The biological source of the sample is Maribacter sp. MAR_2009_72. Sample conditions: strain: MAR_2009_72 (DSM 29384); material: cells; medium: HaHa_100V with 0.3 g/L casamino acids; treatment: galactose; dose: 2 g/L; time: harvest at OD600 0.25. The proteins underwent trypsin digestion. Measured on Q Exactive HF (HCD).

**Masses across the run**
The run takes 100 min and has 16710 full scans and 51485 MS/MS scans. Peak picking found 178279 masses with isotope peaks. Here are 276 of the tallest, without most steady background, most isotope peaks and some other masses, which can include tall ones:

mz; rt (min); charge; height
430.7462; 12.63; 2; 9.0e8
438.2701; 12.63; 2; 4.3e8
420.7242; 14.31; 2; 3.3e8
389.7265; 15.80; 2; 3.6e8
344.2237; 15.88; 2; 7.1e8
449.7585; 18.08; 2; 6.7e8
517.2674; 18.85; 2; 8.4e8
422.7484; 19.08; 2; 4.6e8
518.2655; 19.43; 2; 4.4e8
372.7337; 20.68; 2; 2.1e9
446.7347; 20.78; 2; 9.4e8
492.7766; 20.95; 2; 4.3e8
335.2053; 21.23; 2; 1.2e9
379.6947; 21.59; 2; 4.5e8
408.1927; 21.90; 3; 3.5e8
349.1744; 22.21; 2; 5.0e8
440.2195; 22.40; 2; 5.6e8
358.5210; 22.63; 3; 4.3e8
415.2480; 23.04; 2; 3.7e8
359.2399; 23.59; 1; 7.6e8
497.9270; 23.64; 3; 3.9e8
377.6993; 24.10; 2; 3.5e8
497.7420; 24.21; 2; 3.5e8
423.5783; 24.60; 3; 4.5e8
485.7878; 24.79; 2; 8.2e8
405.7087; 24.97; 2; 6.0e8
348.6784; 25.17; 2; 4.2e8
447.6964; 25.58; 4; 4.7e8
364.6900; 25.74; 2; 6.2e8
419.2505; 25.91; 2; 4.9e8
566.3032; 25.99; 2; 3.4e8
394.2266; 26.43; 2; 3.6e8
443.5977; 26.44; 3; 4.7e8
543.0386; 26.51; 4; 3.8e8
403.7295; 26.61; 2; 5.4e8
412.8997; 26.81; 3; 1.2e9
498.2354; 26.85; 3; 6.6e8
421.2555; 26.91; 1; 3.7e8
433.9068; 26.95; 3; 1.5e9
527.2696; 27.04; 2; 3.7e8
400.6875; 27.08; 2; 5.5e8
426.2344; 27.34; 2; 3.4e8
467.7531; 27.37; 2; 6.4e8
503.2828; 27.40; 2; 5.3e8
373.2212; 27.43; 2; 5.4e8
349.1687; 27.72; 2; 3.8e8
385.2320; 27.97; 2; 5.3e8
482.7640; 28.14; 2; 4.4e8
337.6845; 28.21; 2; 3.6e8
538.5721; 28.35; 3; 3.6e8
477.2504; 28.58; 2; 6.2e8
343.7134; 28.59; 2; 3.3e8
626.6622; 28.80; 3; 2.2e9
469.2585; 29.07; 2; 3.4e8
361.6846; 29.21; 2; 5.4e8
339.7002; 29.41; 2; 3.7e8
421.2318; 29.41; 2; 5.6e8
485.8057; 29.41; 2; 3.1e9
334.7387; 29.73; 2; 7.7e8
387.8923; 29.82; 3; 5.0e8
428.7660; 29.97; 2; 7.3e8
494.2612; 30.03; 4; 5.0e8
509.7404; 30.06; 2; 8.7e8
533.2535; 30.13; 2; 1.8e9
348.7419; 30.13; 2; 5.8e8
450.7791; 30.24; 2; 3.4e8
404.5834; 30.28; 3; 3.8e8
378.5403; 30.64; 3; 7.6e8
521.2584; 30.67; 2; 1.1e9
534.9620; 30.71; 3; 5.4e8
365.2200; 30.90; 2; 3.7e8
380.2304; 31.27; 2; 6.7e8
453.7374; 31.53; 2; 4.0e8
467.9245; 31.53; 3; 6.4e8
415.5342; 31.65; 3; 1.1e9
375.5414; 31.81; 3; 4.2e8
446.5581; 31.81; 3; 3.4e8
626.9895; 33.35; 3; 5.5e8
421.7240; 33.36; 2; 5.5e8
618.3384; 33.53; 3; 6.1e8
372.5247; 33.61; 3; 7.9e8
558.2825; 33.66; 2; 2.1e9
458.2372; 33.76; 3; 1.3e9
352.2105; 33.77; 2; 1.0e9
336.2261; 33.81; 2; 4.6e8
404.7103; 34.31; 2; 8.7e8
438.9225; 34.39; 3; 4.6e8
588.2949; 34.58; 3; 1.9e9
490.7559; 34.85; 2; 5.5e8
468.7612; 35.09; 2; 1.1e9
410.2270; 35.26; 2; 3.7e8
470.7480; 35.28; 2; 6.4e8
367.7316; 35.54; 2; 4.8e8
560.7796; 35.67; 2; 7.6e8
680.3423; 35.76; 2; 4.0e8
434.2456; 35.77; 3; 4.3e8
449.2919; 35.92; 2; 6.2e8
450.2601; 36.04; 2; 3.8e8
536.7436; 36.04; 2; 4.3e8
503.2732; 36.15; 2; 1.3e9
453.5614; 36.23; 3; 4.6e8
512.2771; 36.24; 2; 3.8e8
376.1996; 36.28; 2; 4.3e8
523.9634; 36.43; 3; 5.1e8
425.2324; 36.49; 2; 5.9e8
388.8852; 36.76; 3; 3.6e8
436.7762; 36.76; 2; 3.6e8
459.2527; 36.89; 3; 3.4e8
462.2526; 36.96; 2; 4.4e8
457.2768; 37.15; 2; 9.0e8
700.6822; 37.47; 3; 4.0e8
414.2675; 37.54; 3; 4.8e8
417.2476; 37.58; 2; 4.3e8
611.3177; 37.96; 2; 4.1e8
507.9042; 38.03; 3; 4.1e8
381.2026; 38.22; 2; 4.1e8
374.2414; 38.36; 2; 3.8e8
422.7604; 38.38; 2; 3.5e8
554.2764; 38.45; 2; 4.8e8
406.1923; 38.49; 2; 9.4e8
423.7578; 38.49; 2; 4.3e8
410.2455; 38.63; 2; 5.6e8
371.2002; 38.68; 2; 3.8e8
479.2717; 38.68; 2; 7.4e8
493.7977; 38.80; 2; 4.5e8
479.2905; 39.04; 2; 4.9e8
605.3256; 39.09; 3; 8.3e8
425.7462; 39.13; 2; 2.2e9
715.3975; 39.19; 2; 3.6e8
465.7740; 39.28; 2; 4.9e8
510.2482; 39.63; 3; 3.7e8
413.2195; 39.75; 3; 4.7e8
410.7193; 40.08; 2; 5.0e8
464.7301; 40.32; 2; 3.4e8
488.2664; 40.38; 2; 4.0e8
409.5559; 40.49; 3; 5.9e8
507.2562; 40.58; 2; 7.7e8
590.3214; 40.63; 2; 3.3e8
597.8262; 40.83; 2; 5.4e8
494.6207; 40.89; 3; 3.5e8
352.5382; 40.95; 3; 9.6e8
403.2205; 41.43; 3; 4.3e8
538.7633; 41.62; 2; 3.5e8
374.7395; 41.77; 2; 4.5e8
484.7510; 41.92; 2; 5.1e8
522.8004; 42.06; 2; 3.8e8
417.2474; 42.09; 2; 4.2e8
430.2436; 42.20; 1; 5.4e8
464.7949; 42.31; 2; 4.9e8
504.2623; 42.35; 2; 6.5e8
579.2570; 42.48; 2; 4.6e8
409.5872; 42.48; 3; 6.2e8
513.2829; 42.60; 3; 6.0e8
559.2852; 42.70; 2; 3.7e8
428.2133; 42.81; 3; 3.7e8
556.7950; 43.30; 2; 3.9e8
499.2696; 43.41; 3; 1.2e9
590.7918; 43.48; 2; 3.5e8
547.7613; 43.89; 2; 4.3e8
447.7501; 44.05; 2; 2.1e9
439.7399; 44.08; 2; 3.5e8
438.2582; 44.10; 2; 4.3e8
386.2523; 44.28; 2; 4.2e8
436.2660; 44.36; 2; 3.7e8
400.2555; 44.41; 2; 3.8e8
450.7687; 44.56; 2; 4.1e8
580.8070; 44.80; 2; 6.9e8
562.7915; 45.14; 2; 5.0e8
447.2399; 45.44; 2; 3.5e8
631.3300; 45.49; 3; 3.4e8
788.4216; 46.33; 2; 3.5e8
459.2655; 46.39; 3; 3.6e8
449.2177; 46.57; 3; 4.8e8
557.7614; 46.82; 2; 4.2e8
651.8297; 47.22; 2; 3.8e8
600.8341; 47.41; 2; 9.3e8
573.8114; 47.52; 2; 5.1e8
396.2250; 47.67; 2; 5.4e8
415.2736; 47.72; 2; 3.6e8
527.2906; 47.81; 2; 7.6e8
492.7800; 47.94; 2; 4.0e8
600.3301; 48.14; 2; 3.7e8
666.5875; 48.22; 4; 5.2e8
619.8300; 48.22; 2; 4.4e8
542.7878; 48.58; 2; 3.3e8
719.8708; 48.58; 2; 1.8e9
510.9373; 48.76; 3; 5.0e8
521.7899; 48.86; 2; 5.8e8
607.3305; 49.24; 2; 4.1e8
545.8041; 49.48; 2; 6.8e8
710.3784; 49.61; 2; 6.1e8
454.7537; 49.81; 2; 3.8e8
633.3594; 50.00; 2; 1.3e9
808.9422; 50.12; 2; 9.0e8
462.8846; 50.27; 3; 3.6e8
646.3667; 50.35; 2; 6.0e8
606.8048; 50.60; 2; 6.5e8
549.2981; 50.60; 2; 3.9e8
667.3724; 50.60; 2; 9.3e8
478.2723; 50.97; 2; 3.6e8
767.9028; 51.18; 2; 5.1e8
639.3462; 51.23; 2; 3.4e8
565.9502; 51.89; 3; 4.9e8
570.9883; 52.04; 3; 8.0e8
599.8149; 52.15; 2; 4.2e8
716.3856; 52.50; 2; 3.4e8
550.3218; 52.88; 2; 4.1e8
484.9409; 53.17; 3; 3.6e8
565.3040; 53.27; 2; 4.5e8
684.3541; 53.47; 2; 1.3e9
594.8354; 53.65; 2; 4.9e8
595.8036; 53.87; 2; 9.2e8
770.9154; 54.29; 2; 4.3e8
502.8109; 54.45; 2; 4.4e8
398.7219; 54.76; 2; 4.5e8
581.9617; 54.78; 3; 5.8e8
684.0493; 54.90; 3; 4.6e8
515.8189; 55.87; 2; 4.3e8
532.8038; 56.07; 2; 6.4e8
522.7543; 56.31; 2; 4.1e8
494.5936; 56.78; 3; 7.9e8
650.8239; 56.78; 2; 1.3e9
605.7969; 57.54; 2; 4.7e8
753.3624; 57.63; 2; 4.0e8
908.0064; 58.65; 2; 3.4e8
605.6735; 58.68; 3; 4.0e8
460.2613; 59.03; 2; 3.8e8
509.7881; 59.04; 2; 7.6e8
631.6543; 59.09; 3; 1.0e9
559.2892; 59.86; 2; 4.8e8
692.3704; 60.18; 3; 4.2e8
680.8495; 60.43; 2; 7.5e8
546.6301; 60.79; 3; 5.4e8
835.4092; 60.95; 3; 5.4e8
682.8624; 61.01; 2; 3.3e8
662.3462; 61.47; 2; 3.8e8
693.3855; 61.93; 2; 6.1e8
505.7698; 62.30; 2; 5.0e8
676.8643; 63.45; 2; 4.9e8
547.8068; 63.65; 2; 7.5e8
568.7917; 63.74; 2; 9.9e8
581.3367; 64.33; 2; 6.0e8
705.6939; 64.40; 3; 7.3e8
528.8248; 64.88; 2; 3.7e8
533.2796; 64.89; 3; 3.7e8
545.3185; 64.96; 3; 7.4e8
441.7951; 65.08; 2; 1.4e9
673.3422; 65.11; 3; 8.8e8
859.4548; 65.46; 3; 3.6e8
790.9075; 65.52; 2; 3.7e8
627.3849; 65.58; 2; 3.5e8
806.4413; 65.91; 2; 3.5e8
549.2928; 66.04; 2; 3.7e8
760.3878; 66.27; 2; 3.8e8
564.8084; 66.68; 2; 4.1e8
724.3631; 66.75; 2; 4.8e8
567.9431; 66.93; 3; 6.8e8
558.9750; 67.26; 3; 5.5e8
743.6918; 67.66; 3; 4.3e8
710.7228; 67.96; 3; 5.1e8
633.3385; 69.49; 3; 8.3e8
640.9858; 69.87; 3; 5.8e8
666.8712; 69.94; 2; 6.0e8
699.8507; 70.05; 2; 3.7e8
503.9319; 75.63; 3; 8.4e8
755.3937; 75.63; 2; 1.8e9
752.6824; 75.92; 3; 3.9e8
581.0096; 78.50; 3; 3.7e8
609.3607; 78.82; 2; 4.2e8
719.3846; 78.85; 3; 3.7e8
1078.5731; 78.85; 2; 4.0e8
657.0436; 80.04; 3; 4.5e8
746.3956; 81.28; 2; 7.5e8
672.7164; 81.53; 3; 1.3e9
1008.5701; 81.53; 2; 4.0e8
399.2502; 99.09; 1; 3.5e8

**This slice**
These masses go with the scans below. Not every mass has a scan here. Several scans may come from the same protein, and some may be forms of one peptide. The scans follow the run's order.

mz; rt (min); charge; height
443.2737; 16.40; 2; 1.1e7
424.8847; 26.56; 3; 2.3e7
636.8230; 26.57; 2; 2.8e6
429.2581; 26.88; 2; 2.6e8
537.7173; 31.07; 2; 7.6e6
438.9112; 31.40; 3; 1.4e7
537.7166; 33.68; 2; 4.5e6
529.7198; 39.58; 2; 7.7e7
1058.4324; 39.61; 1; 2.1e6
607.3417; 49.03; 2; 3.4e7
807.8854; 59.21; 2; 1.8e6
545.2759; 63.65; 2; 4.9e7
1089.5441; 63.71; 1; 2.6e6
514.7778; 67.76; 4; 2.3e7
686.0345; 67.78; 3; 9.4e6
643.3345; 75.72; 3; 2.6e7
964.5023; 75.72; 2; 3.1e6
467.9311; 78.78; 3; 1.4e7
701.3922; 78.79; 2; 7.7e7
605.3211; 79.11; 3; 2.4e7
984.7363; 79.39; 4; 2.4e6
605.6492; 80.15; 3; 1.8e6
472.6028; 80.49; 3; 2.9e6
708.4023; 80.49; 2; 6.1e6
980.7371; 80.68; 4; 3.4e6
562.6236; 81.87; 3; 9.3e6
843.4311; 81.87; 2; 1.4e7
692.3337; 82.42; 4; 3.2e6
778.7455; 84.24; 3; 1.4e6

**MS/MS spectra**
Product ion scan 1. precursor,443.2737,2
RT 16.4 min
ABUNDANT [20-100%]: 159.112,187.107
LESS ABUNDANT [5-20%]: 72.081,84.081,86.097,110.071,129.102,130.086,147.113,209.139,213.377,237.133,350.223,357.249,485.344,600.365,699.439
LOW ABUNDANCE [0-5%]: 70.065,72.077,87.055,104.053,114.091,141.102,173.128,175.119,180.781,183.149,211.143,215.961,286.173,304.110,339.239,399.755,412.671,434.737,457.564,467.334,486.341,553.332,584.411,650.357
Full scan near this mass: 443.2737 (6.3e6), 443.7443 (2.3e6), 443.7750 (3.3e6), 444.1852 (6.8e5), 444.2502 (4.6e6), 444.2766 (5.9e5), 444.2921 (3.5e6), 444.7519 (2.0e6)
Best candidate: SVVDKPIK
Est. probability: 0.99
Competing matches: -
Source protein: Signal recognition particle protein (ffh, A0ABY0UQI5, Maribacter dokdonensis)
Peak annotations: y(1) at 147.113, y(3) at 357.249, y(4) at 485.344, y(5) at 600.365, y(6) at 699.439, y(6)^2 at 350.223, y(7)^2 at 399.755, b(2) at 187.107, b(3) at 286.173, y(1)-H2O at 129.102, y(1)-NH3 at 130.086, y(3)-H2O at 339.239, y(4)-H2O at 467.334, a(2) at 159.112, int(PI-CO) at 183.149, int(PI) at 211.143, Imm-P at 70.065, Imm-V at 72.081, Imm-K-NH3 at 84.081, Imm-L/I at 86.097

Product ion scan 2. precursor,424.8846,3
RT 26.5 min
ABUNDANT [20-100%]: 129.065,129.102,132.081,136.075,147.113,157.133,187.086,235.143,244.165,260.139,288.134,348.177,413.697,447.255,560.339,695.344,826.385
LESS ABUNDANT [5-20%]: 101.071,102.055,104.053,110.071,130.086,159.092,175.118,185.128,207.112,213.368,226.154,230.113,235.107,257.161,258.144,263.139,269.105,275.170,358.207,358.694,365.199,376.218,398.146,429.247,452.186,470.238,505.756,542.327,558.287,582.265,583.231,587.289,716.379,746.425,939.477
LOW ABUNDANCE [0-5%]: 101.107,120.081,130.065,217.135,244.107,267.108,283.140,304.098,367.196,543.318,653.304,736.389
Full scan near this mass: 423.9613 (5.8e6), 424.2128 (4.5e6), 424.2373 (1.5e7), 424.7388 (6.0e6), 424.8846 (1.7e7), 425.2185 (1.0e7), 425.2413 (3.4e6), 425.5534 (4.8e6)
Best candidate: VYAIMHEANPK
Est. probability: 0.99
Competing matches: -
Peak annotations: y(1) at 147.113, y(2) at 244.165, y(3) at 358.207, y(4) at 429.247, y(5) at 558.287, y(6) at 695.344, y(6)^2 at 348.177, y(7) at 826.385, y(7)^2 at 413.697, y(8) at 939.477, y(8)^2 at 470.238, y(9)^2 at 505.756, y(10)^2 at 587.289, b(2) at 263.139, b(4) at 447.255, y(1)-H2O at 129.102, y(1)-NH3 at 130.086, y(2)-H2O at 226.154, a(2) at 235.143, int(AI-CO) at 157.133, int(AI) at 185.128, int(YA-CO) at 207.112, int(YA) at 235.107, int(HE) at 267.108, int(MH) at 269.105, int(ANP) at 283.140, int(MHE) at 398.146, int(HEAN) at 452.186, Imm-K at 101.107, Imm-E at 102.055, Imm-M at 104.053, Imm-H at 110.071, Imm-Y at 136.075

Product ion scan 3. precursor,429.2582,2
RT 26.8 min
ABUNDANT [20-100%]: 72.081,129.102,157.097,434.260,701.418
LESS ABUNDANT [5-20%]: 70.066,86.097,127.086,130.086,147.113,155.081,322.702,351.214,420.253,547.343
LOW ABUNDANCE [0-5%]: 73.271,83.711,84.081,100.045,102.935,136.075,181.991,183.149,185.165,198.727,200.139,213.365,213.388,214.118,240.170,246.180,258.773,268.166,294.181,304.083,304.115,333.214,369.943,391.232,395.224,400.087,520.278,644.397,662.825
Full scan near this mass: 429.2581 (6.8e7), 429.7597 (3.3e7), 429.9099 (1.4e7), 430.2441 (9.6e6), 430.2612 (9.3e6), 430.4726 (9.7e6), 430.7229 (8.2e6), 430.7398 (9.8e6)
Best candidate: GVGPITSVK
Est. probability: 0.99
Competing matches: -
Peak annotations: y(1) at 147.113, y(2) at 246.180, y(3) at 333.214, y(4) at 434.260, y(5) at 547.343, y(6) at 644.397, y(6)^2 at 322.702, y(7) at 701.418, y(7)^2 at 351.214, b(2) at 157.097, b(3) at 214.118, y(1)-NH3 at 130.086, a(2) at 129.102, precursor-H2O^2 at 420.253, int(GP-CO) at 127.086, int(GP) at 155.081, int(GPI) at 268.166, Imm-P at 70.066, Imm-V at 72.081, Imm-K-NH3 at 84.081, Imm-L/I at 86.097

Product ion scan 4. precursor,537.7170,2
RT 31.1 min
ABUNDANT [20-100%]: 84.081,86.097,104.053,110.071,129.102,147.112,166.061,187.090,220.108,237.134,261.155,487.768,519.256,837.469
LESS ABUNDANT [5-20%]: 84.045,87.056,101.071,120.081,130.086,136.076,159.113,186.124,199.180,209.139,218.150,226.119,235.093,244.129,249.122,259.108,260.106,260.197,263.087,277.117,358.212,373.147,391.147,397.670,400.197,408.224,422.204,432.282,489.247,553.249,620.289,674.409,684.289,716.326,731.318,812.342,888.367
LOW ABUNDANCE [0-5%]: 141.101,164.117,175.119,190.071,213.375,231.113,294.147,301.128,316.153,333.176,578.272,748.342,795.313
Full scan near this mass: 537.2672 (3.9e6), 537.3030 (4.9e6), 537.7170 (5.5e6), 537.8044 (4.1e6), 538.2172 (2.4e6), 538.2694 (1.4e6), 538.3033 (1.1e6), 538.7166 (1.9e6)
Best candidate: MMQMMGAM(ox)K
Est. probability: 0.98
Competing matches: -
Source protein: Signal recognition particle protein (ffh, A0ABY0UQI5, Maribacter dokdonensis)
Peak annotations: y(1) at 147.112, y(2) at 294.147, y(4) at 422.204, y(5) at 553.249, y(6) at 684.289, y(7) at 812.342, b(2) at 263.087, b(3) at 391.147, y(1)-H2O at 129.102, y(1)-NH3 at 130.086, y(2)-NH3 at 277.117, y(5)-CH4SO at 489.247, y(6)-CH4SO at 620.289, y(7)-CH4SO at 748.342, y(7)-NH3 at 795.313, a(2) at 235.093, Imm-Q-NH3 at 84.045, Imm-K-NH3 at 84.081, Imm-Q at 101.071, Imm-M at 104.053
Further peaks fit a co-eluting peptide: VHYLETALK, charge 2, m/z 537.30; its peaks: b(2) at 237.134, y(2) at 260.197, b(3) at 400.197, y(4) at 432.282, y(6) at 674.409, y(7) at 837.469

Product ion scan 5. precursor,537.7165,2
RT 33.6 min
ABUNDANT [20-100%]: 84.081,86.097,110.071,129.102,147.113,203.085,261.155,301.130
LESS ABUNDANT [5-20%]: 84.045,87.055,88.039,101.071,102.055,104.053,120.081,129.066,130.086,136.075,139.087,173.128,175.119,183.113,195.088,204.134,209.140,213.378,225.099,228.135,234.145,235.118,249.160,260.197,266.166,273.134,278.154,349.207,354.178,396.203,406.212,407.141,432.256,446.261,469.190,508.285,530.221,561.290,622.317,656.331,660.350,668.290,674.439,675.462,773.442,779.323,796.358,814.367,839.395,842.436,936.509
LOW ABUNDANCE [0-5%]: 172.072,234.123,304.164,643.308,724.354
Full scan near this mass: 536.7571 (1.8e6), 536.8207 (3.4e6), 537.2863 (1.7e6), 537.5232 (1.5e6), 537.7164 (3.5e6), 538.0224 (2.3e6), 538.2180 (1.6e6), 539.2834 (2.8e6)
Best candidate: M(ox)MQMMGAMK
Est. probability: 0.60
Competing matches: MM(ox)QMMGAMK (confidence 0.30)
Source protein: Signal recognition particle protein (ffh, A0ABY0UQI5, Maribacter dokdonensis)
Peak annotations for the first candidate: y(1) at 147.113, y(2) at 278.154, y(4) at 406.212, y(6) at 668.290, y(7) at 796.358, b(3) at 407.141, y(1)-H2O at 129.102, y(1)-NH3 at 130.086, y(7)-NH3 at 779.323, Imm-Q-NH3 at 84.045, Imm-K-NH3 at 84.081, Imm-Q at 101.071, Imm-M at 104.053

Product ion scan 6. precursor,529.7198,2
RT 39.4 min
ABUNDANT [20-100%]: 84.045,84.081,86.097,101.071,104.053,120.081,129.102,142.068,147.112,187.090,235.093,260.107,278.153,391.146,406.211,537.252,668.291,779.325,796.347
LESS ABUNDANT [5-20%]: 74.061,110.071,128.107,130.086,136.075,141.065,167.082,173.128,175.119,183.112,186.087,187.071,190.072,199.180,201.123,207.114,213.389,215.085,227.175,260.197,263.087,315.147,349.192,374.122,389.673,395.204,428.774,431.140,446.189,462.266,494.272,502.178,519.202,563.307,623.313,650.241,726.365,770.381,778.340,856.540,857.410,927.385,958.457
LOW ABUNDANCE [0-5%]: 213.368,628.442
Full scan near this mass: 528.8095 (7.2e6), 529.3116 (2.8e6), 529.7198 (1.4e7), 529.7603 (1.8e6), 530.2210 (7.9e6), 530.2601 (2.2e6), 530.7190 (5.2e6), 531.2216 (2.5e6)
Relative to scan 4, the neutral mass is about 15.99 Da lighter. Recurring here: that scan's b(2), b(3) and y(1). Shifted by that mass: scan 4's y(2) to 278.153, y(4) to 406.211, y(5) to 537.252, y(6) to 668.291, y(7) to 796.347.
Best candidate: MMQMMGAMK
Est. probability: 0.99
Competing matches: -
Source protein: Signal recognition particle protein (ffh, A0ABY0UQI5, Maribacter dokdonensis)
Peak annotations: y(1) at 147.112, y(2) at 278.153, y(3) at 349.192, y(4) at 406.211, y(5) at 537.252, y(6) at 668.291, y(7) at 796.347, y(8) at 927.385, b(2) at 263.087, b(3) at 391.146, y(1)-H2O at 129.102, y(1)-NH3 at 130.086, y(7)-NH3 at 779.325, b(3)-NH3 at 374.122, a(2) at 235.093, int(MQ) at 260.107, Imm-Q-NH3 at 84.045, Imm-K-NH3 at 84.081, Imm-Q at 101.071, Imm-M at 104.053

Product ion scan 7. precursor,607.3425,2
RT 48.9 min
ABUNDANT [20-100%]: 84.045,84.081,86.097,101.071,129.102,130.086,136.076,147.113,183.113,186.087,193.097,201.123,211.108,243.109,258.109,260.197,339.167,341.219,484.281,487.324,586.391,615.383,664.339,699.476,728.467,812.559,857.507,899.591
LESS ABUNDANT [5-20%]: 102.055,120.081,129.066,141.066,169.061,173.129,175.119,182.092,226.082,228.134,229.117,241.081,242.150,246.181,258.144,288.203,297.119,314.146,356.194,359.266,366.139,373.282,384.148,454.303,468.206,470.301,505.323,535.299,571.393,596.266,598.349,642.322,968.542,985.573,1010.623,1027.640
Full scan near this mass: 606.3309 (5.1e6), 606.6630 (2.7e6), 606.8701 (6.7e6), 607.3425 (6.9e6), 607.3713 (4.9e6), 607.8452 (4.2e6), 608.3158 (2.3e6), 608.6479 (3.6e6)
Best candidate: EVQEINQLLK
Est. probability: 0.98
Competing matches: -
Source protein: Signal recognition particle protein (ffh, A0ABY0UQI5, Maribacter dokdonensis)
Peak annotations: y(1) at 147.113, y(2) at 260.197, y(3) at 373.282, y(5) at 615.383, y(6) at 728.467, y(7) at 857.507, y(8) at 985.573, b(2) at 229.117, y(1)-H2O at 129.102, y(1)-NH3 at 130.086, y(8)-NH3 at 968.542, y(8)-H2O^2 at 484.281, b(2)-H2O at 211.108, b(3)-H2O at 339.167, b(4)-H2O at 468.206, a(1) at 102.055, a(2) at 201.123, int(INQ) at 356.194, Imm-E-H2O at 84.045, Imm-K-NH3 at 84.081, Imm-L/I at 86.097, Imm-Q at 101.071
Further peaks fit a co-eluting peptide: ANQSLLVQIVK, charge 2, m/z 606.87; its peaks: b(2) at 186.087, y(2) at 246.181, b(3) at 314.146, y(3) at 359.266, y(4) at 487.324, y(5) at 586.391, y(6) at 699.476, y(7) at 812.559, y(8) at 899.591

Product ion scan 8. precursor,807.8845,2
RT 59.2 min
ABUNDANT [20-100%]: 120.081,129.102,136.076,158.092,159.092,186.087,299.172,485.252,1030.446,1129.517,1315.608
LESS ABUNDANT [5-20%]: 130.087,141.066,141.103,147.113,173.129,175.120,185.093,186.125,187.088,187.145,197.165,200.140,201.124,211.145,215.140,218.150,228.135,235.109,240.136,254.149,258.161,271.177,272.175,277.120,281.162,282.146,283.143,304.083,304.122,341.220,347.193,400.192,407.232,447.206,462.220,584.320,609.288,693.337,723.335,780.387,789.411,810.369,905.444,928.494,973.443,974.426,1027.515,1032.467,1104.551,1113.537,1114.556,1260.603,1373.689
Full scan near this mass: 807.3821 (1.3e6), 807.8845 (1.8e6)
Best candidate: NALWVGYSNFDEAK selected as M+1
Est. probability: 0.99
Competing matches: -
Peak annotations: y(1) at 147.113, y(2) at 218.150, y(3) at 347.193, y(4) at 462.220, y(5) at 609.288, y(6) at 723.335, y(7) at 810.369, y(9) at 1030.446, y(10) at 1129.517, y(11) at 1315.608, b(2) at 186.087, b(3) at 299.172, b(4) at 485.252, b(5) at 584.320, y(1)-H2O at 129.102, y(1)-NH3 at 130.087, y(2)-H2O at 200.140, y(2)-NH3 at 201.124, b(3)-H2O at 281.162, b(3)-NH3 at 282.146, a(2) at 158.092, a(3) at 271.177, Imm-F at 120.081, Imm-Y at 136.076, Imm-W at 159.092, b(2) isotope at 187.088

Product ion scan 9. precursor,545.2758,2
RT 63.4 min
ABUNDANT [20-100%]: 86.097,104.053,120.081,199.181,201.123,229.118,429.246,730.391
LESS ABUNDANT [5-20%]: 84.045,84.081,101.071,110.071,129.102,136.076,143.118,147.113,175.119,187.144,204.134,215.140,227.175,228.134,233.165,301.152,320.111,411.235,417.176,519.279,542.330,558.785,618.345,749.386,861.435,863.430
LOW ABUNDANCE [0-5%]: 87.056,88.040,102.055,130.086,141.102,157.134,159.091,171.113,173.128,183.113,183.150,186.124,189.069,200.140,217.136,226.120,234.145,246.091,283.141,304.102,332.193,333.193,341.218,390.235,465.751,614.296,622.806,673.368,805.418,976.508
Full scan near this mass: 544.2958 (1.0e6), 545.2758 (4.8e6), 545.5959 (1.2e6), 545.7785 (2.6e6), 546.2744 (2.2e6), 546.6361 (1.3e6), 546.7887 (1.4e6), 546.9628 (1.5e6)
Best candidate: DLMGMIPGAGK
Est. probability: 0.99
Competing matches: -
Source protein: Signal recognition particle protein (ffh, A0ABY0UQI5, Maribacter dokdonensis)
Peak annotations: y(1) at 147.113, y(2) at 204.134, y(4) at 332.193, y(5) at 429.246, y(6) at 542.330, y(7) at 673.368, y(8) at 730.391, y(9) at 861.435, b(2) at 229.118, b(4) at 417.176, y(1)-H2O at 129.102, y(1)-NH3 at 130.086, y(2)-H2O at 186.124, a(1) at 88.040, a(2) at 201.123, int(MG) at 189.069, int(PGA) at 226.120, int(PGAG) at 283.141, int(MGM) at 320.111, Imm-K-NH3 at 84.081, Imm-L/I at 86.097, Imm-M at 104.053

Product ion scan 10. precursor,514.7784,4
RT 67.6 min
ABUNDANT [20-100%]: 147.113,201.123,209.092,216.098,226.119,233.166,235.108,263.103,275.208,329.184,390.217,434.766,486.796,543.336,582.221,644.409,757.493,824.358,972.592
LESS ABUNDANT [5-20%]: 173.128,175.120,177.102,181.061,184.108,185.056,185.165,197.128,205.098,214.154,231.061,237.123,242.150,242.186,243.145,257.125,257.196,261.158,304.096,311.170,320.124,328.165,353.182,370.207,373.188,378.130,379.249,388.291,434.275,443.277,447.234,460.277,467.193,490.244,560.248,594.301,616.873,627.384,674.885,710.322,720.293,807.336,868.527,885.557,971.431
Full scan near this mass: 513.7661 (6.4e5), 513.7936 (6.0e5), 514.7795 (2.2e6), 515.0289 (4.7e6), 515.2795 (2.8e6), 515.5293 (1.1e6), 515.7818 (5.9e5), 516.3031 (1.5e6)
Best candidate: NKFGFDDFLSQIQQIKK
Est. probability: 0.99
Competing matches: -
Source protein: Signal recognition particle protein (ffh, A0ABY0UQI5, Maribacter dokdonensis)
Peak annotations: y(1) at 147.113, y(2) at 275.208, y(3) at 388.291, y(5) at 644.409, y(6) at 757.493, y(6)^2 at 379.249, y(7) at 885.557, y(7)^2 at 443.277, y(8) at 972.592, y(8)^2 at 486.796, y(9)^2 at 543.336, y(10)^2 at 616.873, b(2) at 243.145, b(3) at 390.217, b(4) at 447.234, b(5) at 594.301, b(7) at 824.358, b(8) at 971.431, y(2)-H2O at 257.196, y(5)-NH3 at 627.384, y(7)-NH3 at 868.527, y(7)-NH3^2 at 434.766, b(2)-NH3 at 226.119, b(3)-NH3 at 373.188, b(7)-NH3 at 807.336, int(LS-CO) at 173.128, int(FG-CO) at 177.102, int(LS) at 201.123, int(FG) at 205.098, int(QI-CO) at 214.154, int(SQ) at 216.098, int(DD) at 231.061, int(FL-CO) at 233.166, int(FD-CO) at 235.108, int(QI) at 242.150, int(IK) at 242.186, int(QQ) at 257.125, int(FL) at 261.158, int(FD) at 263.103, int(LSQ-H2O) at 311.170, int(GFD) at 320.124, int(LSQ) at 329.184, int(QIQ) at 370.207, int(FDD) at 378.130, int(FGFD) at 467.193

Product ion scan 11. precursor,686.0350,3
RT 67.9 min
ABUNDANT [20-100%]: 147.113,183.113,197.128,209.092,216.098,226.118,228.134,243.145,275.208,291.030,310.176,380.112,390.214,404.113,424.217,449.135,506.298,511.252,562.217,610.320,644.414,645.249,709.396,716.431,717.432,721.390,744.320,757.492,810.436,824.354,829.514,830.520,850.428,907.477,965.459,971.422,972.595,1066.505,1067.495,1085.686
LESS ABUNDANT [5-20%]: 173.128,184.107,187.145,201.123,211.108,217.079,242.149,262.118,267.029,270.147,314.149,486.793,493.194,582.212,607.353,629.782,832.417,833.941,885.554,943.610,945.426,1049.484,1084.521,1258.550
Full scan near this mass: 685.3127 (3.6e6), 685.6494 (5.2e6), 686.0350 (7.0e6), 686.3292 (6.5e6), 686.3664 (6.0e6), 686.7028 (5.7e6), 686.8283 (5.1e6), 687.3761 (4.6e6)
The same neutral mass as scan 10, at another charge and at about the same time. Recurring here: that scan's b(8), y(1), y(2), y(5), y(6), y(7), y(8) and y(8)^2.
Best candidate: NKFGFDDFLSQIQQIKK
Est. probability: 0.99
Competing matches: -
Source protein: Signal recognition particle protein (ffh, A0ABY0UQI5, Maribacter dokdonensis)
Peak annotations: y(1) at 147.113, y(2) at 275.208, y(5) at 644.414, y(6) at 757.492, y(7) at 885.554, y(8) at 972.595, y(8)^2 at 486.793, y(9) at 1085.686, y(14)^2 at 833.941, y(15)^2 at 907.477, b(2) at 243.145, b(3) at 390.214, b(7) at 824.354, b(8) at 971.422, b(9) at 1084.521, b(2)-NH3 at 226.118, b(9)-H2O at 1066.505, b(9)-NH3 at 1067.495

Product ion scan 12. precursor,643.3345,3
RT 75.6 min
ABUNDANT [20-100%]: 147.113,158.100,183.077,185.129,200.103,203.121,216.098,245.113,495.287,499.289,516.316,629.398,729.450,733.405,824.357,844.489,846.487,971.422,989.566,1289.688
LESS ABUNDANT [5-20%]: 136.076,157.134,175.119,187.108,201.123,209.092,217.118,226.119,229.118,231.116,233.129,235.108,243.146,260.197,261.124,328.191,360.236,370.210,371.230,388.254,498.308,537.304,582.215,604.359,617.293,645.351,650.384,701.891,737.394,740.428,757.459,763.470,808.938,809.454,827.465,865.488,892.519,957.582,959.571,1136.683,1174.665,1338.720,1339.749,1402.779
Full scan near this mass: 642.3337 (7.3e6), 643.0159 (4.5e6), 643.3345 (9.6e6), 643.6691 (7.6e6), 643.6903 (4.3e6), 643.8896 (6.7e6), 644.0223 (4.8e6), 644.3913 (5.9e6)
Relative to scan 11, this peptide measures about 128.10 Da lighter. Shared peaks include that scan's b(2), b(7), b(8) and y(1). Shifted by that mass: scan 11's y(5) to 516.316 (y(4) here), y(6) to 629.398 (y(5) here), y(7) to 757.459 (y(6) here), y(8) to 844.489 (y(7) here), y(9) to 957.582 (y(8) here).
Best candidate: NKFGFDDFLSQIQQIK
Est. probability: 0.99
Competing matches: -
Source protein: Signal recognition particle protein (ffh, A0ABY0UQI5, Maribacter dokdonensis)
Peak annotations: y(1) at 147.113, y(2) at 260.197, y(3) at 388.254, y(4) at 516.316, y(5) at 629.398, y(6) at 757.459, y(7) at 844.489, y(8) at 957.582, b(2) at 243.146, b(7) at 824.357, b(8) at 971.422, y(3)-NH3 at 371.230, y(4)-NH3 at 499.289, y(6)-NH3 at 740.428, y(7)-NH3 at 827.465, b(2)-NH3 at 226.119, int(QIQ) at 370.210
Further peaks fit a co-eluting peptide: AQIDVIDSQLIEMLGKR, charge 3, m/z 643.69; its peaks: y(1) at 175.119, b(2) at 200.103, y(3) at 360.236, y(5) at 604.359, y(6) at 733.405, y(7) at 846.487, y(8) at 959.571, y(10) at 1174.665, y(11) at 1289.688, y(12) at 1402.779

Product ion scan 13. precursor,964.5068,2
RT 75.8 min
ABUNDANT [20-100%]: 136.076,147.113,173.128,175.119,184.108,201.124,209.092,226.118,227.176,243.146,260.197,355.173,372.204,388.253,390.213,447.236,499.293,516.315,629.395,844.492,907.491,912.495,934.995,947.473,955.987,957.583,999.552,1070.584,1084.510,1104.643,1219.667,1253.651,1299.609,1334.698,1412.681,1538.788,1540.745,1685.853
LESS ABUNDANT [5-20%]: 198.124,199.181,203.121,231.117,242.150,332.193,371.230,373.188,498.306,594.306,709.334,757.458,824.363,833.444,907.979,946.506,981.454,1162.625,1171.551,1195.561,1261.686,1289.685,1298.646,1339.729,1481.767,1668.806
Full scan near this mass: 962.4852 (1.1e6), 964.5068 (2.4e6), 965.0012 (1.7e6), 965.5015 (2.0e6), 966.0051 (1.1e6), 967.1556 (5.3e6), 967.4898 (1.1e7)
Same neutral mass as scan 12, at another charge and at about the same time. Recurring here: that scan's y(1), y(2), y(3), y(4), y(5), y(6), y(7) and y(8).
Best candidate: NKFGFDDFLSQIQQIK
Est. probability: 0.90
Competing matches: -
Source protein: Signal recognition particle protein (ffh, A0ABY0UQI5, Maribacter dokdonensis)
Peak annotations: y(1) at 147.113, y(2) at 260.197, y(3) at 388.253, y(4) at 516.315, y(5) at 629.395, y(6) at 757.458, y(7) at 844.492, y(8) at 957.583, y(9) at 1104.643, y(10) at 1219.667, y(11) at 1334.698, y(12) at 1481.767, y(13) at 1538.788, y(14) at 1685.853, b(2) at 243.146, b(3) at 390.213, b(4) at 447.236, b(5) at 594.306, b(6) at 709.334, b(7) at 824.363, b(9) at 1084.510, b(10) at 1171.551, b(11) at 1299.609, b(12) at 1412.681, b(13) at 1540.745, b(14) at 1668.806, y(3)-NH3 at 371.230, y(4)-H2O at 498.306, y(4)-NH3 at 499.293, b(2)-NH3 at 226.118, b(3)-H2O at 372.204, b(3)-NH3 at 373.188, precursor-NH3^2 at 955.987, int(LS-CO) at 173.128, int(LS) at 201.124, int(QI) at 242.150

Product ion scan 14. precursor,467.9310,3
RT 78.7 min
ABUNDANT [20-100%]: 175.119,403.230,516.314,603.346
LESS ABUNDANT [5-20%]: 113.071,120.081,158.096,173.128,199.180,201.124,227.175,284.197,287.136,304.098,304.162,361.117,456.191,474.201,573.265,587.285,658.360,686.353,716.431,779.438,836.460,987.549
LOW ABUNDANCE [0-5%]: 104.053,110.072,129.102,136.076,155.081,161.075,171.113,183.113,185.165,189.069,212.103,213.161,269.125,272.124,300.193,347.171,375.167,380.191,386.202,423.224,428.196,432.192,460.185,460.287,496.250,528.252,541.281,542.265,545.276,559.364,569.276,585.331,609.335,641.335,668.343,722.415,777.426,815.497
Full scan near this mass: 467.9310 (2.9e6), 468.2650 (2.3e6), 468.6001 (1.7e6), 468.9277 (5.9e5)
Best candidate: ILGMGDVISLVER
Est. probability: 0.99
Competing matches: -
Source protein: Signal recognition particle protein (ffh, A0ABY0UQI5, Maribacter dokdonensis)
Peak annotations: y(1) at 175.119, y(2) at 304.162, y(3) at 403.230, y(4) at 516.314, y(5) at 603.346, y(6) at 716.431, y(7) at 815.497, y(9) at 987.549, b(2) at 227.175, b(3) at 284.197, b(6) at 587.285, b(7) at 686.353, y(2)-NH3 at 287.136, y(3)-NH3 at 386.202, y(5)-H2O at 585.331, b(6)-H2O at 569.276, b(7)-H2O at 668.343, a(2) at 199.180, a(7) at 658.360, int(GM-CO) at 161.075, int(LG) at 171.113, int(IS-CO) at 173.128, int(IS-H2O) at 183.113, int(VI-CO) at 185.165, int(GM) at 189.069, int(IS) at 201.124, int(VI) at 213.161, int(GDV) at 272.124, int(VIS) at 300.193, int(MGD) at 304.098, int(GMGD) at 361.117, Imm-M at 104.053

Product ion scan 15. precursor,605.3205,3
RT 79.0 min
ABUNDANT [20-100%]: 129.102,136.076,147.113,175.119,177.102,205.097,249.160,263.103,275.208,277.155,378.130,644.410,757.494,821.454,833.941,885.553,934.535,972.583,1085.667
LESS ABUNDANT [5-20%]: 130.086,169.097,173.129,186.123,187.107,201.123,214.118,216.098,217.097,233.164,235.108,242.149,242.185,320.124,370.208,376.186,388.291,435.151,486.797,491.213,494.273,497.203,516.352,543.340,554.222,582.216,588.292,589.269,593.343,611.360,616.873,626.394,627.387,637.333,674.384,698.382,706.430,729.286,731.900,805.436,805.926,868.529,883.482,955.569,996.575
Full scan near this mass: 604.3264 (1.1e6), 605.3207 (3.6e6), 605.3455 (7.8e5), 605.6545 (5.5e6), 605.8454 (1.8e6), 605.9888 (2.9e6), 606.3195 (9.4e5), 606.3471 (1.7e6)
Against scan 11, this peptide measures about 242.14 Da lighter. Shared peaks include that scan's y(2), y(5), y(6), y(7), y(8), y(8)^2, y(9) and y(14)^2. Moved by the same mass: scan 11's b(7) to 582.216 (b(5) here), b(8) to 729.286 (b(6) here).
Best candidate: FGFDDFLSQIQQIKK
Est. probability: 0.99
Competing matches: -
Source protein: Signal recognition particle protein (ffh, A0ABY0UQI5, Maribacter dokdonensis)
Peak annotations: y(1) at 147.113, y(2) at 275.208, y(3) at 388.291, y(4) at 516.352, y(5) at 644.410, y(6) at 757.494, y(7) at 885.553, y(8) at 972.583, y(8)^2 at 486.797, y(9) at 1085.667, y(9)^2 at 543.340, y(10)^2 at 616.873, y(11)^2 at 674.384, y(12)^2 at 731.900, y(13)^2 at 805.436, y(14)^2 at 833.941, b(2) at 205.097, b(5) at 582.216, b(6) at 729.286, y(1)-H2O at 129.102, y(1)-NH3 at 130.086, y(5)-NH3 at 627.387, y(7)-NH3 at 868.529, y(8)-NH3 at 955.569, a(2) at 177.102, a(5) at 554.222, int(LS-CO) at 173.129, int(LS) at 201.123, int(SQ) at 216.098, int(FD-CO) at 235.108, int(QI) at 242.149, int(IK) at 242.185, int(FD) at 263.103, int(GFD) at 320.124, int(QIQ) at 370.208, int(DFL) at 376.186, int(FDD) at 378.130, int(GFDD) at 435.151, int(DDFL) at 491.213

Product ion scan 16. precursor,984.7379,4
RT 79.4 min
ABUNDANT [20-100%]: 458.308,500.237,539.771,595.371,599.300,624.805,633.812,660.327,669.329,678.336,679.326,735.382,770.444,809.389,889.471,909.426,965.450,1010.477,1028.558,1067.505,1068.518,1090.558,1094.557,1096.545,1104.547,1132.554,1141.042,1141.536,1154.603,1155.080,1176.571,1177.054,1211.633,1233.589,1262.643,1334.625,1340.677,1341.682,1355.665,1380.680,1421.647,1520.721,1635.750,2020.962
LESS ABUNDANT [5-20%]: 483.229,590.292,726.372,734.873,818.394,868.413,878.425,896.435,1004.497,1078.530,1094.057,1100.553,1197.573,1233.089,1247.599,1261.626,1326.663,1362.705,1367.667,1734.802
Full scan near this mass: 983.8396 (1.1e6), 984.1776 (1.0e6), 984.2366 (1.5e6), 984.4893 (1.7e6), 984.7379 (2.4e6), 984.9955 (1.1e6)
Best candidate: SAHPM(ox)GVLSSLTSALIAFNPSTVDVSSDQDMYHAIVR selected as M+3
Est. probability: 0.70
Competing matches: SAHPM(ox)GVLSSLTSALIAFN(deam)PSTVDVSSDQDMYHAIVR selected as M+2 (confidence 0.30)
Peak annotations for the first candidate: y(4) at 458.308, y(5) at 595.371, y(7) at 889.471, y(8) at 1004.497, y(9) at 1132.554, y(10) at 1247.599, y(11) at 1334.625, y(12) at 1421.647, y(13) at 1520.721, y(14) at 1635.750, y(15) at 1734.802, y(18)^2 at 1010.477, y(19)^2 at 1067.505, y(20)^2 at 1141.042, y(21)^2 at 1176.571, y(22)^2 at 1233.089, b(8) at 809.389, b(9) at 896.435, b(11) at 1096.545, b(12) at 1197.573, b(12)^2 at 599.300, b(14) at 1355.665, b(14)^2 at 678.336, b(15)^2 at 734.873, y(16)-H2O^2 at 909.426, b(9)-H2O at 878.425, b(10)-H2O at 965.450, b(10)-H2O^2 at 483.229, b(11)-H2O at 1078.530, b(11)-H2O^2 at 539.771, b(12)-H2O^2 at 590.292, b(13)-H2O^2 at 633.812, b(14)-H2O^2 at 669.329, int(PSTVD) at 500.237, y(20)^2 isotope at 1141.536, y(22)^2 isotope at 1233.589

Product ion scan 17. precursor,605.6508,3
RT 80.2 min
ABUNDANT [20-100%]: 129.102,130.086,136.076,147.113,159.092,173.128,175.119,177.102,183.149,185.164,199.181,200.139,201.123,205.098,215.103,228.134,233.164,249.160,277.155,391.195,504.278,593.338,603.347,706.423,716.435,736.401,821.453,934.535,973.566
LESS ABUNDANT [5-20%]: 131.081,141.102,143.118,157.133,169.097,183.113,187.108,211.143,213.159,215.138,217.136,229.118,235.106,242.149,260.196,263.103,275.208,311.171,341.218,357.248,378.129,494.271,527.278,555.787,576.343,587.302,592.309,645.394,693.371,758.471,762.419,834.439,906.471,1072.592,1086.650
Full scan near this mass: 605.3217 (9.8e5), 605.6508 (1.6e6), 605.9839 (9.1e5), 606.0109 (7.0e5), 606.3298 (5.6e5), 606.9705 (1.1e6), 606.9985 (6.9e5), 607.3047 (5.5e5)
Relative to scan 15, the neutral mass is about 0.99 Da heavier. Shared peaks include scan 15's b(2), y(1) and y(2). Moved by the same mass, divided by the ion's charge: scan 15's y(5) to 645.394, y(6) to 758.471, y(8) to 973.566, y(9) to 1086.650, y(14)^2 to 834.439.
Best candidate: FGFDDFLSQIQ(deam)QIKK
Est. probability: 0.55
Competing matches: FGFDDFLSQIQQ(deam)IKK (confidence 0.40)
Source protein: Signal recognition particle protein (ffh, A0ABY0UQI5, Maribacter dokdonensis)
Peak annotations for the first candidate: y(1) at 147.113, y(2) at 275.208, y(5) at 645.394, y(6) at 758.471, y(8) at 973.566, y(9) at 1086.650, y(14)^2 at 834.439, b(2) at 205.098, y(1)-H2O at 129.102, y(1)-NH3 at 130.086, a(2) at 177.102

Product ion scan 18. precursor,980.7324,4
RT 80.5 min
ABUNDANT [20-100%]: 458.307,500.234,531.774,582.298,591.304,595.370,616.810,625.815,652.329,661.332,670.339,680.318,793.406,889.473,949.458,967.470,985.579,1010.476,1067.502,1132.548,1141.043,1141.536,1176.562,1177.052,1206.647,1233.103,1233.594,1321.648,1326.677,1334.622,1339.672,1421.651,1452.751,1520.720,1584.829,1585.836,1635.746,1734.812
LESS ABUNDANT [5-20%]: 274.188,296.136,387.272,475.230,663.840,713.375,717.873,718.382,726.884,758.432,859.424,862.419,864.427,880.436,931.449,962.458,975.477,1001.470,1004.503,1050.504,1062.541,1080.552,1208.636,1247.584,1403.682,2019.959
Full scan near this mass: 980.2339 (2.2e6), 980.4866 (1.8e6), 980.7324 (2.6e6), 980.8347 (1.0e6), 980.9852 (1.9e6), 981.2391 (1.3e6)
Best candidate: SAHPMGVLSSLTSALIAFN(deam)PSTVDVSSDQDMYHAIVR selected as M+2
Est. probability: 0.55
Competing matches: SAHPMGVLSSLTSALIAFNPSTVDVSSDQDMYHAIVR selected as M+3 (confidence 0.35)
Peak annotations for the first candidate: y(2) at 274.188, y(3) at 387.272, y(4) at 458.307, y(5) at 595.370, y(6) at 758.432, y(7) at 889.473, y(8) at 1004.503, y(9) at 1132.548, y(10) at 1247.584, y(11) at 1334.622, y(12) at 1421.651, y(13) at 1520.720, y(14) at 1635.746, y(15) at 1734.812, y(18) at 2019.959, y(18)^2 at 1010.476, y(20)^2 at 1141.536, y(21)^2 at 1177.052, y(22)^2 at 1233.594, b(3) at 296.136, b(7) at 680.318, b(8) at 793.406, b(9) at 880.436, b(10) at 967.470, b(11) at 1080.552, b(12)^2 at 591.304, b(14) at 1339.672, b(14)^2 at 670.339, b(15) at 1452.751, b(15)^2 at 726.884, y(18)-H2O^2 at 1001.470, b(9)-H2O at 862.419, b(10)-H2O at 949.458, b(10)-H2O^2 at 475.230, b(11)-H2O at 1062.541, b(11)-H2O^2 at 531.774, b(12)-H2O^2 at 582.298, b(13)-H2O^2 at 625.815, b(14)-H2O at 1321.648, b(14)-H2O^2 at 661.332, b(15)-H2O^2 at 717.873, a(7) at 652.329, int(PSTVD) at 500.234

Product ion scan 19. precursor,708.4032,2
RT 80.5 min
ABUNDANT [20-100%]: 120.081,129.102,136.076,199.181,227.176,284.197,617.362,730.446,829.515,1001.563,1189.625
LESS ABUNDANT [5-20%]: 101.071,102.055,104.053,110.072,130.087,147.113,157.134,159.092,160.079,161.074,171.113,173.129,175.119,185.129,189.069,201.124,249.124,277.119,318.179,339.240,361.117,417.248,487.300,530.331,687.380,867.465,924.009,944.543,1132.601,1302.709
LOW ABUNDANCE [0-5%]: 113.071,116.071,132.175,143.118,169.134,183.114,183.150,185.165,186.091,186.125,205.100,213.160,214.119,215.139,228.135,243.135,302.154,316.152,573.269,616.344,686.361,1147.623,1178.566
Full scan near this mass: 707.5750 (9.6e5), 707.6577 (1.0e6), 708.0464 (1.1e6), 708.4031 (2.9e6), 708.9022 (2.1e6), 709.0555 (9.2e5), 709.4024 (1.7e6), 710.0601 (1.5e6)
Compared with scan 14, this peptide measures about 14.02 Da heavier. Recurring here: that scan's b(2), b(3), b(7) and y(1). Shifted by that mass: that scan's y(2) to 318.179, y(3) to 417.248, y(4) to 530.331, y(5) to 617.362, y(6) to 730.446.
Best candidate: ILGMGDVISLVE(me)R
Est. probability: 0.90
Competing matches: -
Source protein: Signal recognition particle protein (ffh, A0ABY0UQI5, Maribacter dokdonensis)
Peak annotations: y(1) at 175.119, y(2) at 318.179, y(3) at 417.248, y(4) at 530.331, y(5) at 617.362, y(6) at 730.446, y(7) at 829.515, y(8) at 944.543, y(9) at 1001.563, y(10) at 1132.601, y(11) at 1189.625, y(12) at 1302.709, b(2) at 227.176, b(3) at 284.197, b(7) at 686.361, a(2) at 199.181, int(LG-CO) at 143.118, int(GM-CO) at 161.074, int(LG) at 171.113, int(IS-CO) at 173.129, int(IS-H2O) at 183.114, int(VI-CO) at 185.165, int(GM) at 189.069, int(IS) at 201.124, int(VI) at 213.160, int(VE(me)-CO) at 215.139, int(VE(me)) at 243.135, int(LGM) at 302.154, int(GMGD) at 361.117, Imm-M at 104.053

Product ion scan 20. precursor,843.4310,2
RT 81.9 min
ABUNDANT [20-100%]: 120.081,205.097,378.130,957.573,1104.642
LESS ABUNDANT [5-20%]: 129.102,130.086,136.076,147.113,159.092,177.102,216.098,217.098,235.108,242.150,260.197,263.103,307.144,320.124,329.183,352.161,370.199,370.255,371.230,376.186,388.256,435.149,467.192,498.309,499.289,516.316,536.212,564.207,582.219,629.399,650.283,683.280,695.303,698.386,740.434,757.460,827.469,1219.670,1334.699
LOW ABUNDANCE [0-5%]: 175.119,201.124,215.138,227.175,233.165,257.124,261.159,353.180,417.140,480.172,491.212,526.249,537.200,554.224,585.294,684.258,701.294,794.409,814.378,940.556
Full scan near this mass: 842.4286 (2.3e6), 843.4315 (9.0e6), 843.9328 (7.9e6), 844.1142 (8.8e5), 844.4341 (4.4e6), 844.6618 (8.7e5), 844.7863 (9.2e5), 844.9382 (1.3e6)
Relative to scan 15, the neutral mass is about 128.09 Da lighter. Shared peaks include that scan's b(2), b(5) and y(1). Shifted by that mass: scan 15's y(3) to 260.197 (y(2) here), y(4) to 388.256 (y(3) here), y(5) to 516.316 (y(4) here), y(6) to 629.399 (y(5) here), y(7) to 757.460 (y(6) here).
Best candidate: FGFDDFLSQIQQIK
Est. probability: 0.99
Competing matches: -
Source protein: Signal recognition particle protein (ffh, A0ABY0UQI5, Maribacter dokdonensis)
Peak annotations: y(1) at 147.113, y(2) at 260.197, y(3) at 388.256, y(4) at 516.316, y(5) at 629.399, y(6) at 757.460, y(8) at 957.573, y(9) at 1104.642, y(10) at 1219.670, y(11) at 1334.699, b(2) at 205.097, b(4) at 467.192, b(5) at 582.219, y(1)-H2O at 129.102, y(1)-NH3 at 130.086, y(3)-NH3 at 371.230, y(4)-NH3 at 499.289, y(6)-NH3 at 740.434, y(7)-NH3 at 827.469, b(5)-H2O at 564.207, a(2) at 177.102, a(5) at 554.224, int(LS) at 201.124, int(SQ) at 216.098, int(FL-CO) at 233.165, int(FD-CO) at 235.108, int(QI) at 242.150, int(QQ) at 257.124, int(FL) at 261.159, int(FD) at 263.103, int(GFD) at 320.124, int(LSQ) at 329.183, int(DFL) at 376.186, int(FDD) at 378.130, int(GFDD) at 435.149, int(DDFL) at 491.212, Imm-F at 120.081

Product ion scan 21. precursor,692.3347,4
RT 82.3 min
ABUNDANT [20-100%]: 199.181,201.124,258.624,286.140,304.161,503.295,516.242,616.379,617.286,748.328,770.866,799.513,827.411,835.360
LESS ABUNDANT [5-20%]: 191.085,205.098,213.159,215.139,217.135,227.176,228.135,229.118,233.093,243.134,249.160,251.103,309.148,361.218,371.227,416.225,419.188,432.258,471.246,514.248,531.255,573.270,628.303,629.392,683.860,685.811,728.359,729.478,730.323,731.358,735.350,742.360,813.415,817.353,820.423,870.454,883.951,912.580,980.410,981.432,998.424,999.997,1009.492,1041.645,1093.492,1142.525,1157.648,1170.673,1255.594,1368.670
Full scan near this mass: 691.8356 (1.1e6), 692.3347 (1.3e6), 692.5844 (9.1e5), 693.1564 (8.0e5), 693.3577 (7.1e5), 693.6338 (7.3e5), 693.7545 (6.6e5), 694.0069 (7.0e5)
Best candidate: GLDIDDDAFKHIEAIIYSMTPDER selected as M+2
Est. probability: 0.99
Competing matches: -
Source protein: Signal recognition particle protein (ffh, A0ABY0UQI5, Maribacter dokdonensis)
Peak annotations: y(2) at 304.161, y(3) at 419.188, y(4) at 516.242, y(4)^2 at 258.624, y(5) at 617.286, y(5)^2 at 309.148, y(6) at 748.328, y(7) at 835.360, y(8) at 998.424, b(3) at 286.140, b(5) at 514.248, b(13)^2 at 735.350, b(14)^2 at 770.866, b(15)^2 at 827.411, b(16)^2 at 883.951, y(6)-H2O at 730.323, y(7)-H2O at 817.353, y(8)-H2O at 980.410, y(9)-H2O at 1093.492, b(18)-H2O^2 at 999.997, int(II-CO) at 199.181, int(LD-CO) at 201.124, int(MT-CO) at 205.098, int(IE-CO) at 215.139, int(II) at 227.176, int(LD) at 229.118, int(MT) at 233.093, int(IE) at 243.134, int(YS) at 251.103

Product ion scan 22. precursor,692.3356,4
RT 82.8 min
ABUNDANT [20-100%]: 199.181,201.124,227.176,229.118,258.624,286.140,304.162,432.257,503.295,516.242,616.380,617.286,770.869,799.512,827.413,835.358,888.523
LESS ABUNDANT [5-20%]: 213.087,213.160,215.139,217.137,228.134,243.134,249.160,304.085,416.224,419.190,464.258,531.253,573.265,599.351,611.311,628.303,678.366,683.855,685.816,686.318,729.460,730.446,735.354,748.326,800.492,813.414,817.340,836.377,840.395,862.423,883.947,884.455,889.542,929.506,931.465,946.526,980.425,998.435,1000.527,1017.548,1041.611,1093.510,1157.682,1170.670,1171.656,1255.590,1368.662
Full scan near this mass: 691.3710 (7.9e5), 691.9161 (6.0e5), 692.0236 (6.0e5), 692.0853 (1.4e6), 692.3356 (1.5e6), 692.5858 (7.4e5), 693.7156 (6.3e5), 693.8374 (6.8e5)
Best candidate: GLDIDDDAFKHIEAIIYSMTPDER selected as M+2
Est. probability: 0.90
Competing matches: -
Source protein: Signal recognition particle protein (ffh, A0ABY0UQI5, Maribacter dokdonensis)
Peak annotations: y(2) at 304.162, y(3) at 419.190, y(4) at 516.242, y(4)^2 at 258.624, y(5) at 617.286, y(6) at 748.326, y(7) at 835.358, y(8) at 998.435, b(3) at 286.140, b(13)^2 at 735.354, b(14)^2 at 770.869, b(15)^2 at 827.413, b(16)^2 at 883.947, y(7)-H2O at 817.340, y(8)-H2O at 980.425, y(9)-H2O at 1093.510, b(16)^2 isotope at 884.455

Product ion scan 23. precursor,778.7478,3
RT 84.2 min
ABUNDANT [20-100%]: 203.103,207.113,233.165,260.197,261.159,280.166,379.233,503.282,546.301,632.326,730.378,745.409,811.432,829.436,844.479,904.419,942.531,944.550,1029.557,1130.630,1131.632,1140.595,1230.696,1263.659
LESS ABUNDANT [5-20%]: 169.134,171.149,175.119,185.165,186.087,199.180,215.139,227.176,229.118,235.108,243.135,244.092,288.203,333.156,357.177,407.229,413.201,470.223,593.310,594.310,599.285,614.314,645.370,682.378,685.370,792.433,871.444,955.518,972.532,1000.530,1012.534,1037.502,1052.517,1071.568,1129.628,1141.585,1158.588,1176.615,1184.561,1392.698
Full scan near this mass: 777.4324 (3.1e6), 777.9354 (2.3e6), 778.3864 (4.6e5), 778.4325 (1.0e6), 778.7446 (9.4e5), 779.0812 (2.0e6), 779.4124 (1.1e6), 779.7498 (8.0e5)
Best candidate: IFGPSLDVIESFGQVLENELK
Est. probability: 0.99
Competing matches: -
Peak annotations: y(2) at 260.197, y(4) at 503.282, y(5) at 632.326, y(6) at 745.409, y(7) at 844.479, y(8) at 972.532, y(9) at 1029.557, y(10) at 1176.615, y(11) at 1263.659, y(12) at 1392.698, b(2) at 261.159, b(7) at 730.378, b(8) at 829.436, b(9) at 942.531, b(10) at 1071.568, b(11) at 1158.588, y(4)-H2O^2 at 243.135, y(5)-H2O at 614.314, y(8)-NH3 at 955.518, y(9)-NH3 at 1012.534, b(8)-H2O at 811.432, b(11)-H2O at 1140.595, a(2) at 233.165, int(GQ) at 186.087, int(SF-CO) at 207.113, int(LD) at 229.118, int(SF) at 235.108, int(EN) at 244.092, int(FGQ) at 333.156, int(LEN) at 357.177, int(PSLD) at 413.201

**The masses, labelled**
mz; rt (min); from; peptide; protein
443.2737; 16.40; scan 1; SVVDKPIK; ffh
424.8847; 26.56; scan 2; VYAIMHEANPK; -
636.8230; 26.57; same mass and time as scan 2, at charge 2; VYAIMHEANPK; -
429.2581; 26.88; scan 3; GVGPITSVK; -
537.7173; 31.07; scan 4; MMQMMGAM(ox)K; ffh
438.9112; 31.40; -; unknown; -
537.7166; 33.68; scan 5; M(ox)MQMMGAMK (site uncertain); ffh
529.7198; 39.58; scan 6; MMQMMGAMK; ffh
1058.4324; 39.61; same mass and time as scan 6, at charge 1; MMQMMGAMK; ffh
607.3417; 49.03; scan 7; EVQEINQLLK; ffh
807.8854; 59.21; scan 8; NALWVGYSNFDEAK selected as M+1; -
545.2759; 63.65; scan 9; DLMGMIPGAGK; ffh
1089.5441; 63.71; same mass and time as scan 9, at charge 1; DLMGMIPGAGK; ffh
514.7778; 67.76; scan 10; NKFGFDDFLSQIQQIKK; ffh
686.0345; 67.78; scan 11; NKFGFDDFLSQIQQIKK; ffh
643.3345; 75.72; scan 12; NKFGFDDFLSQIQQIK; ffh
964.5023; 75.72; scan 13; NKFGFDDFLSQIQQIK; ffh
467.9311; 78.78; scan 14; ILGMGDVISLVER; ffh
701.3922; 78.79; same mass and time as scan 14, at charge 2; ILGMGDVISLVER; ffh
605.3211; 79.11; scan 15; FGFDDFLSQIQQIKK; ffh
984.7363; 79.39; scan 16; SAHPM(ox)GVLSSLTSALIAFNPSTVDVSSDQDMYHAIVR selected as M+3 (uncertain); -
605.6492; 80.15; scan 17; FGFDDFLSQIQ(deam)QIKK (site uncertain); ffh
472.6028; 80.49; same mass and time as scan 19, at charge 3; ILGMGDVISLVE(me)R; ffh
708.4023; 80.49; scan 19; ILGMGDVISLVE(me)R; ffh
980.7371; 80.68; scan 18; SAHPMGVLSSLTSALIAFN(deam)PSTVDVSSDQDMYHAIVR selected as M+2 (uncertain); -
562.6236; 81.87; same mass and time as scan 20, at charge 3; FGFDDFLSQIQQIK; ffh
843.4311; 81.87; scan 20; FGFDDFLSQIQQIK; ffh
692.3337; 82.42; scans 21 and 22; GLDIDDDAFKHIEAIIYSMTPDER selected as M+2; ffh
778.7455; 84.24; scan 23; IFGPSLDVIESFGQVLENELK; -

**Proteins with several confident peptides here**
- Scans 1, 4, 5, 6, 7, 9, 10, 11, 12, 13, 14, 15, 17, 19, 20, 21 and 22: 10 peptides of Signal recognition particle protein (ffh, A0ABY0UQI5, Maribacter dokdonensis). These scans cover residues 263-270, 293-305, 325-341, 347-357, 361-384, 405-414 and 434-442 of its 445 residues.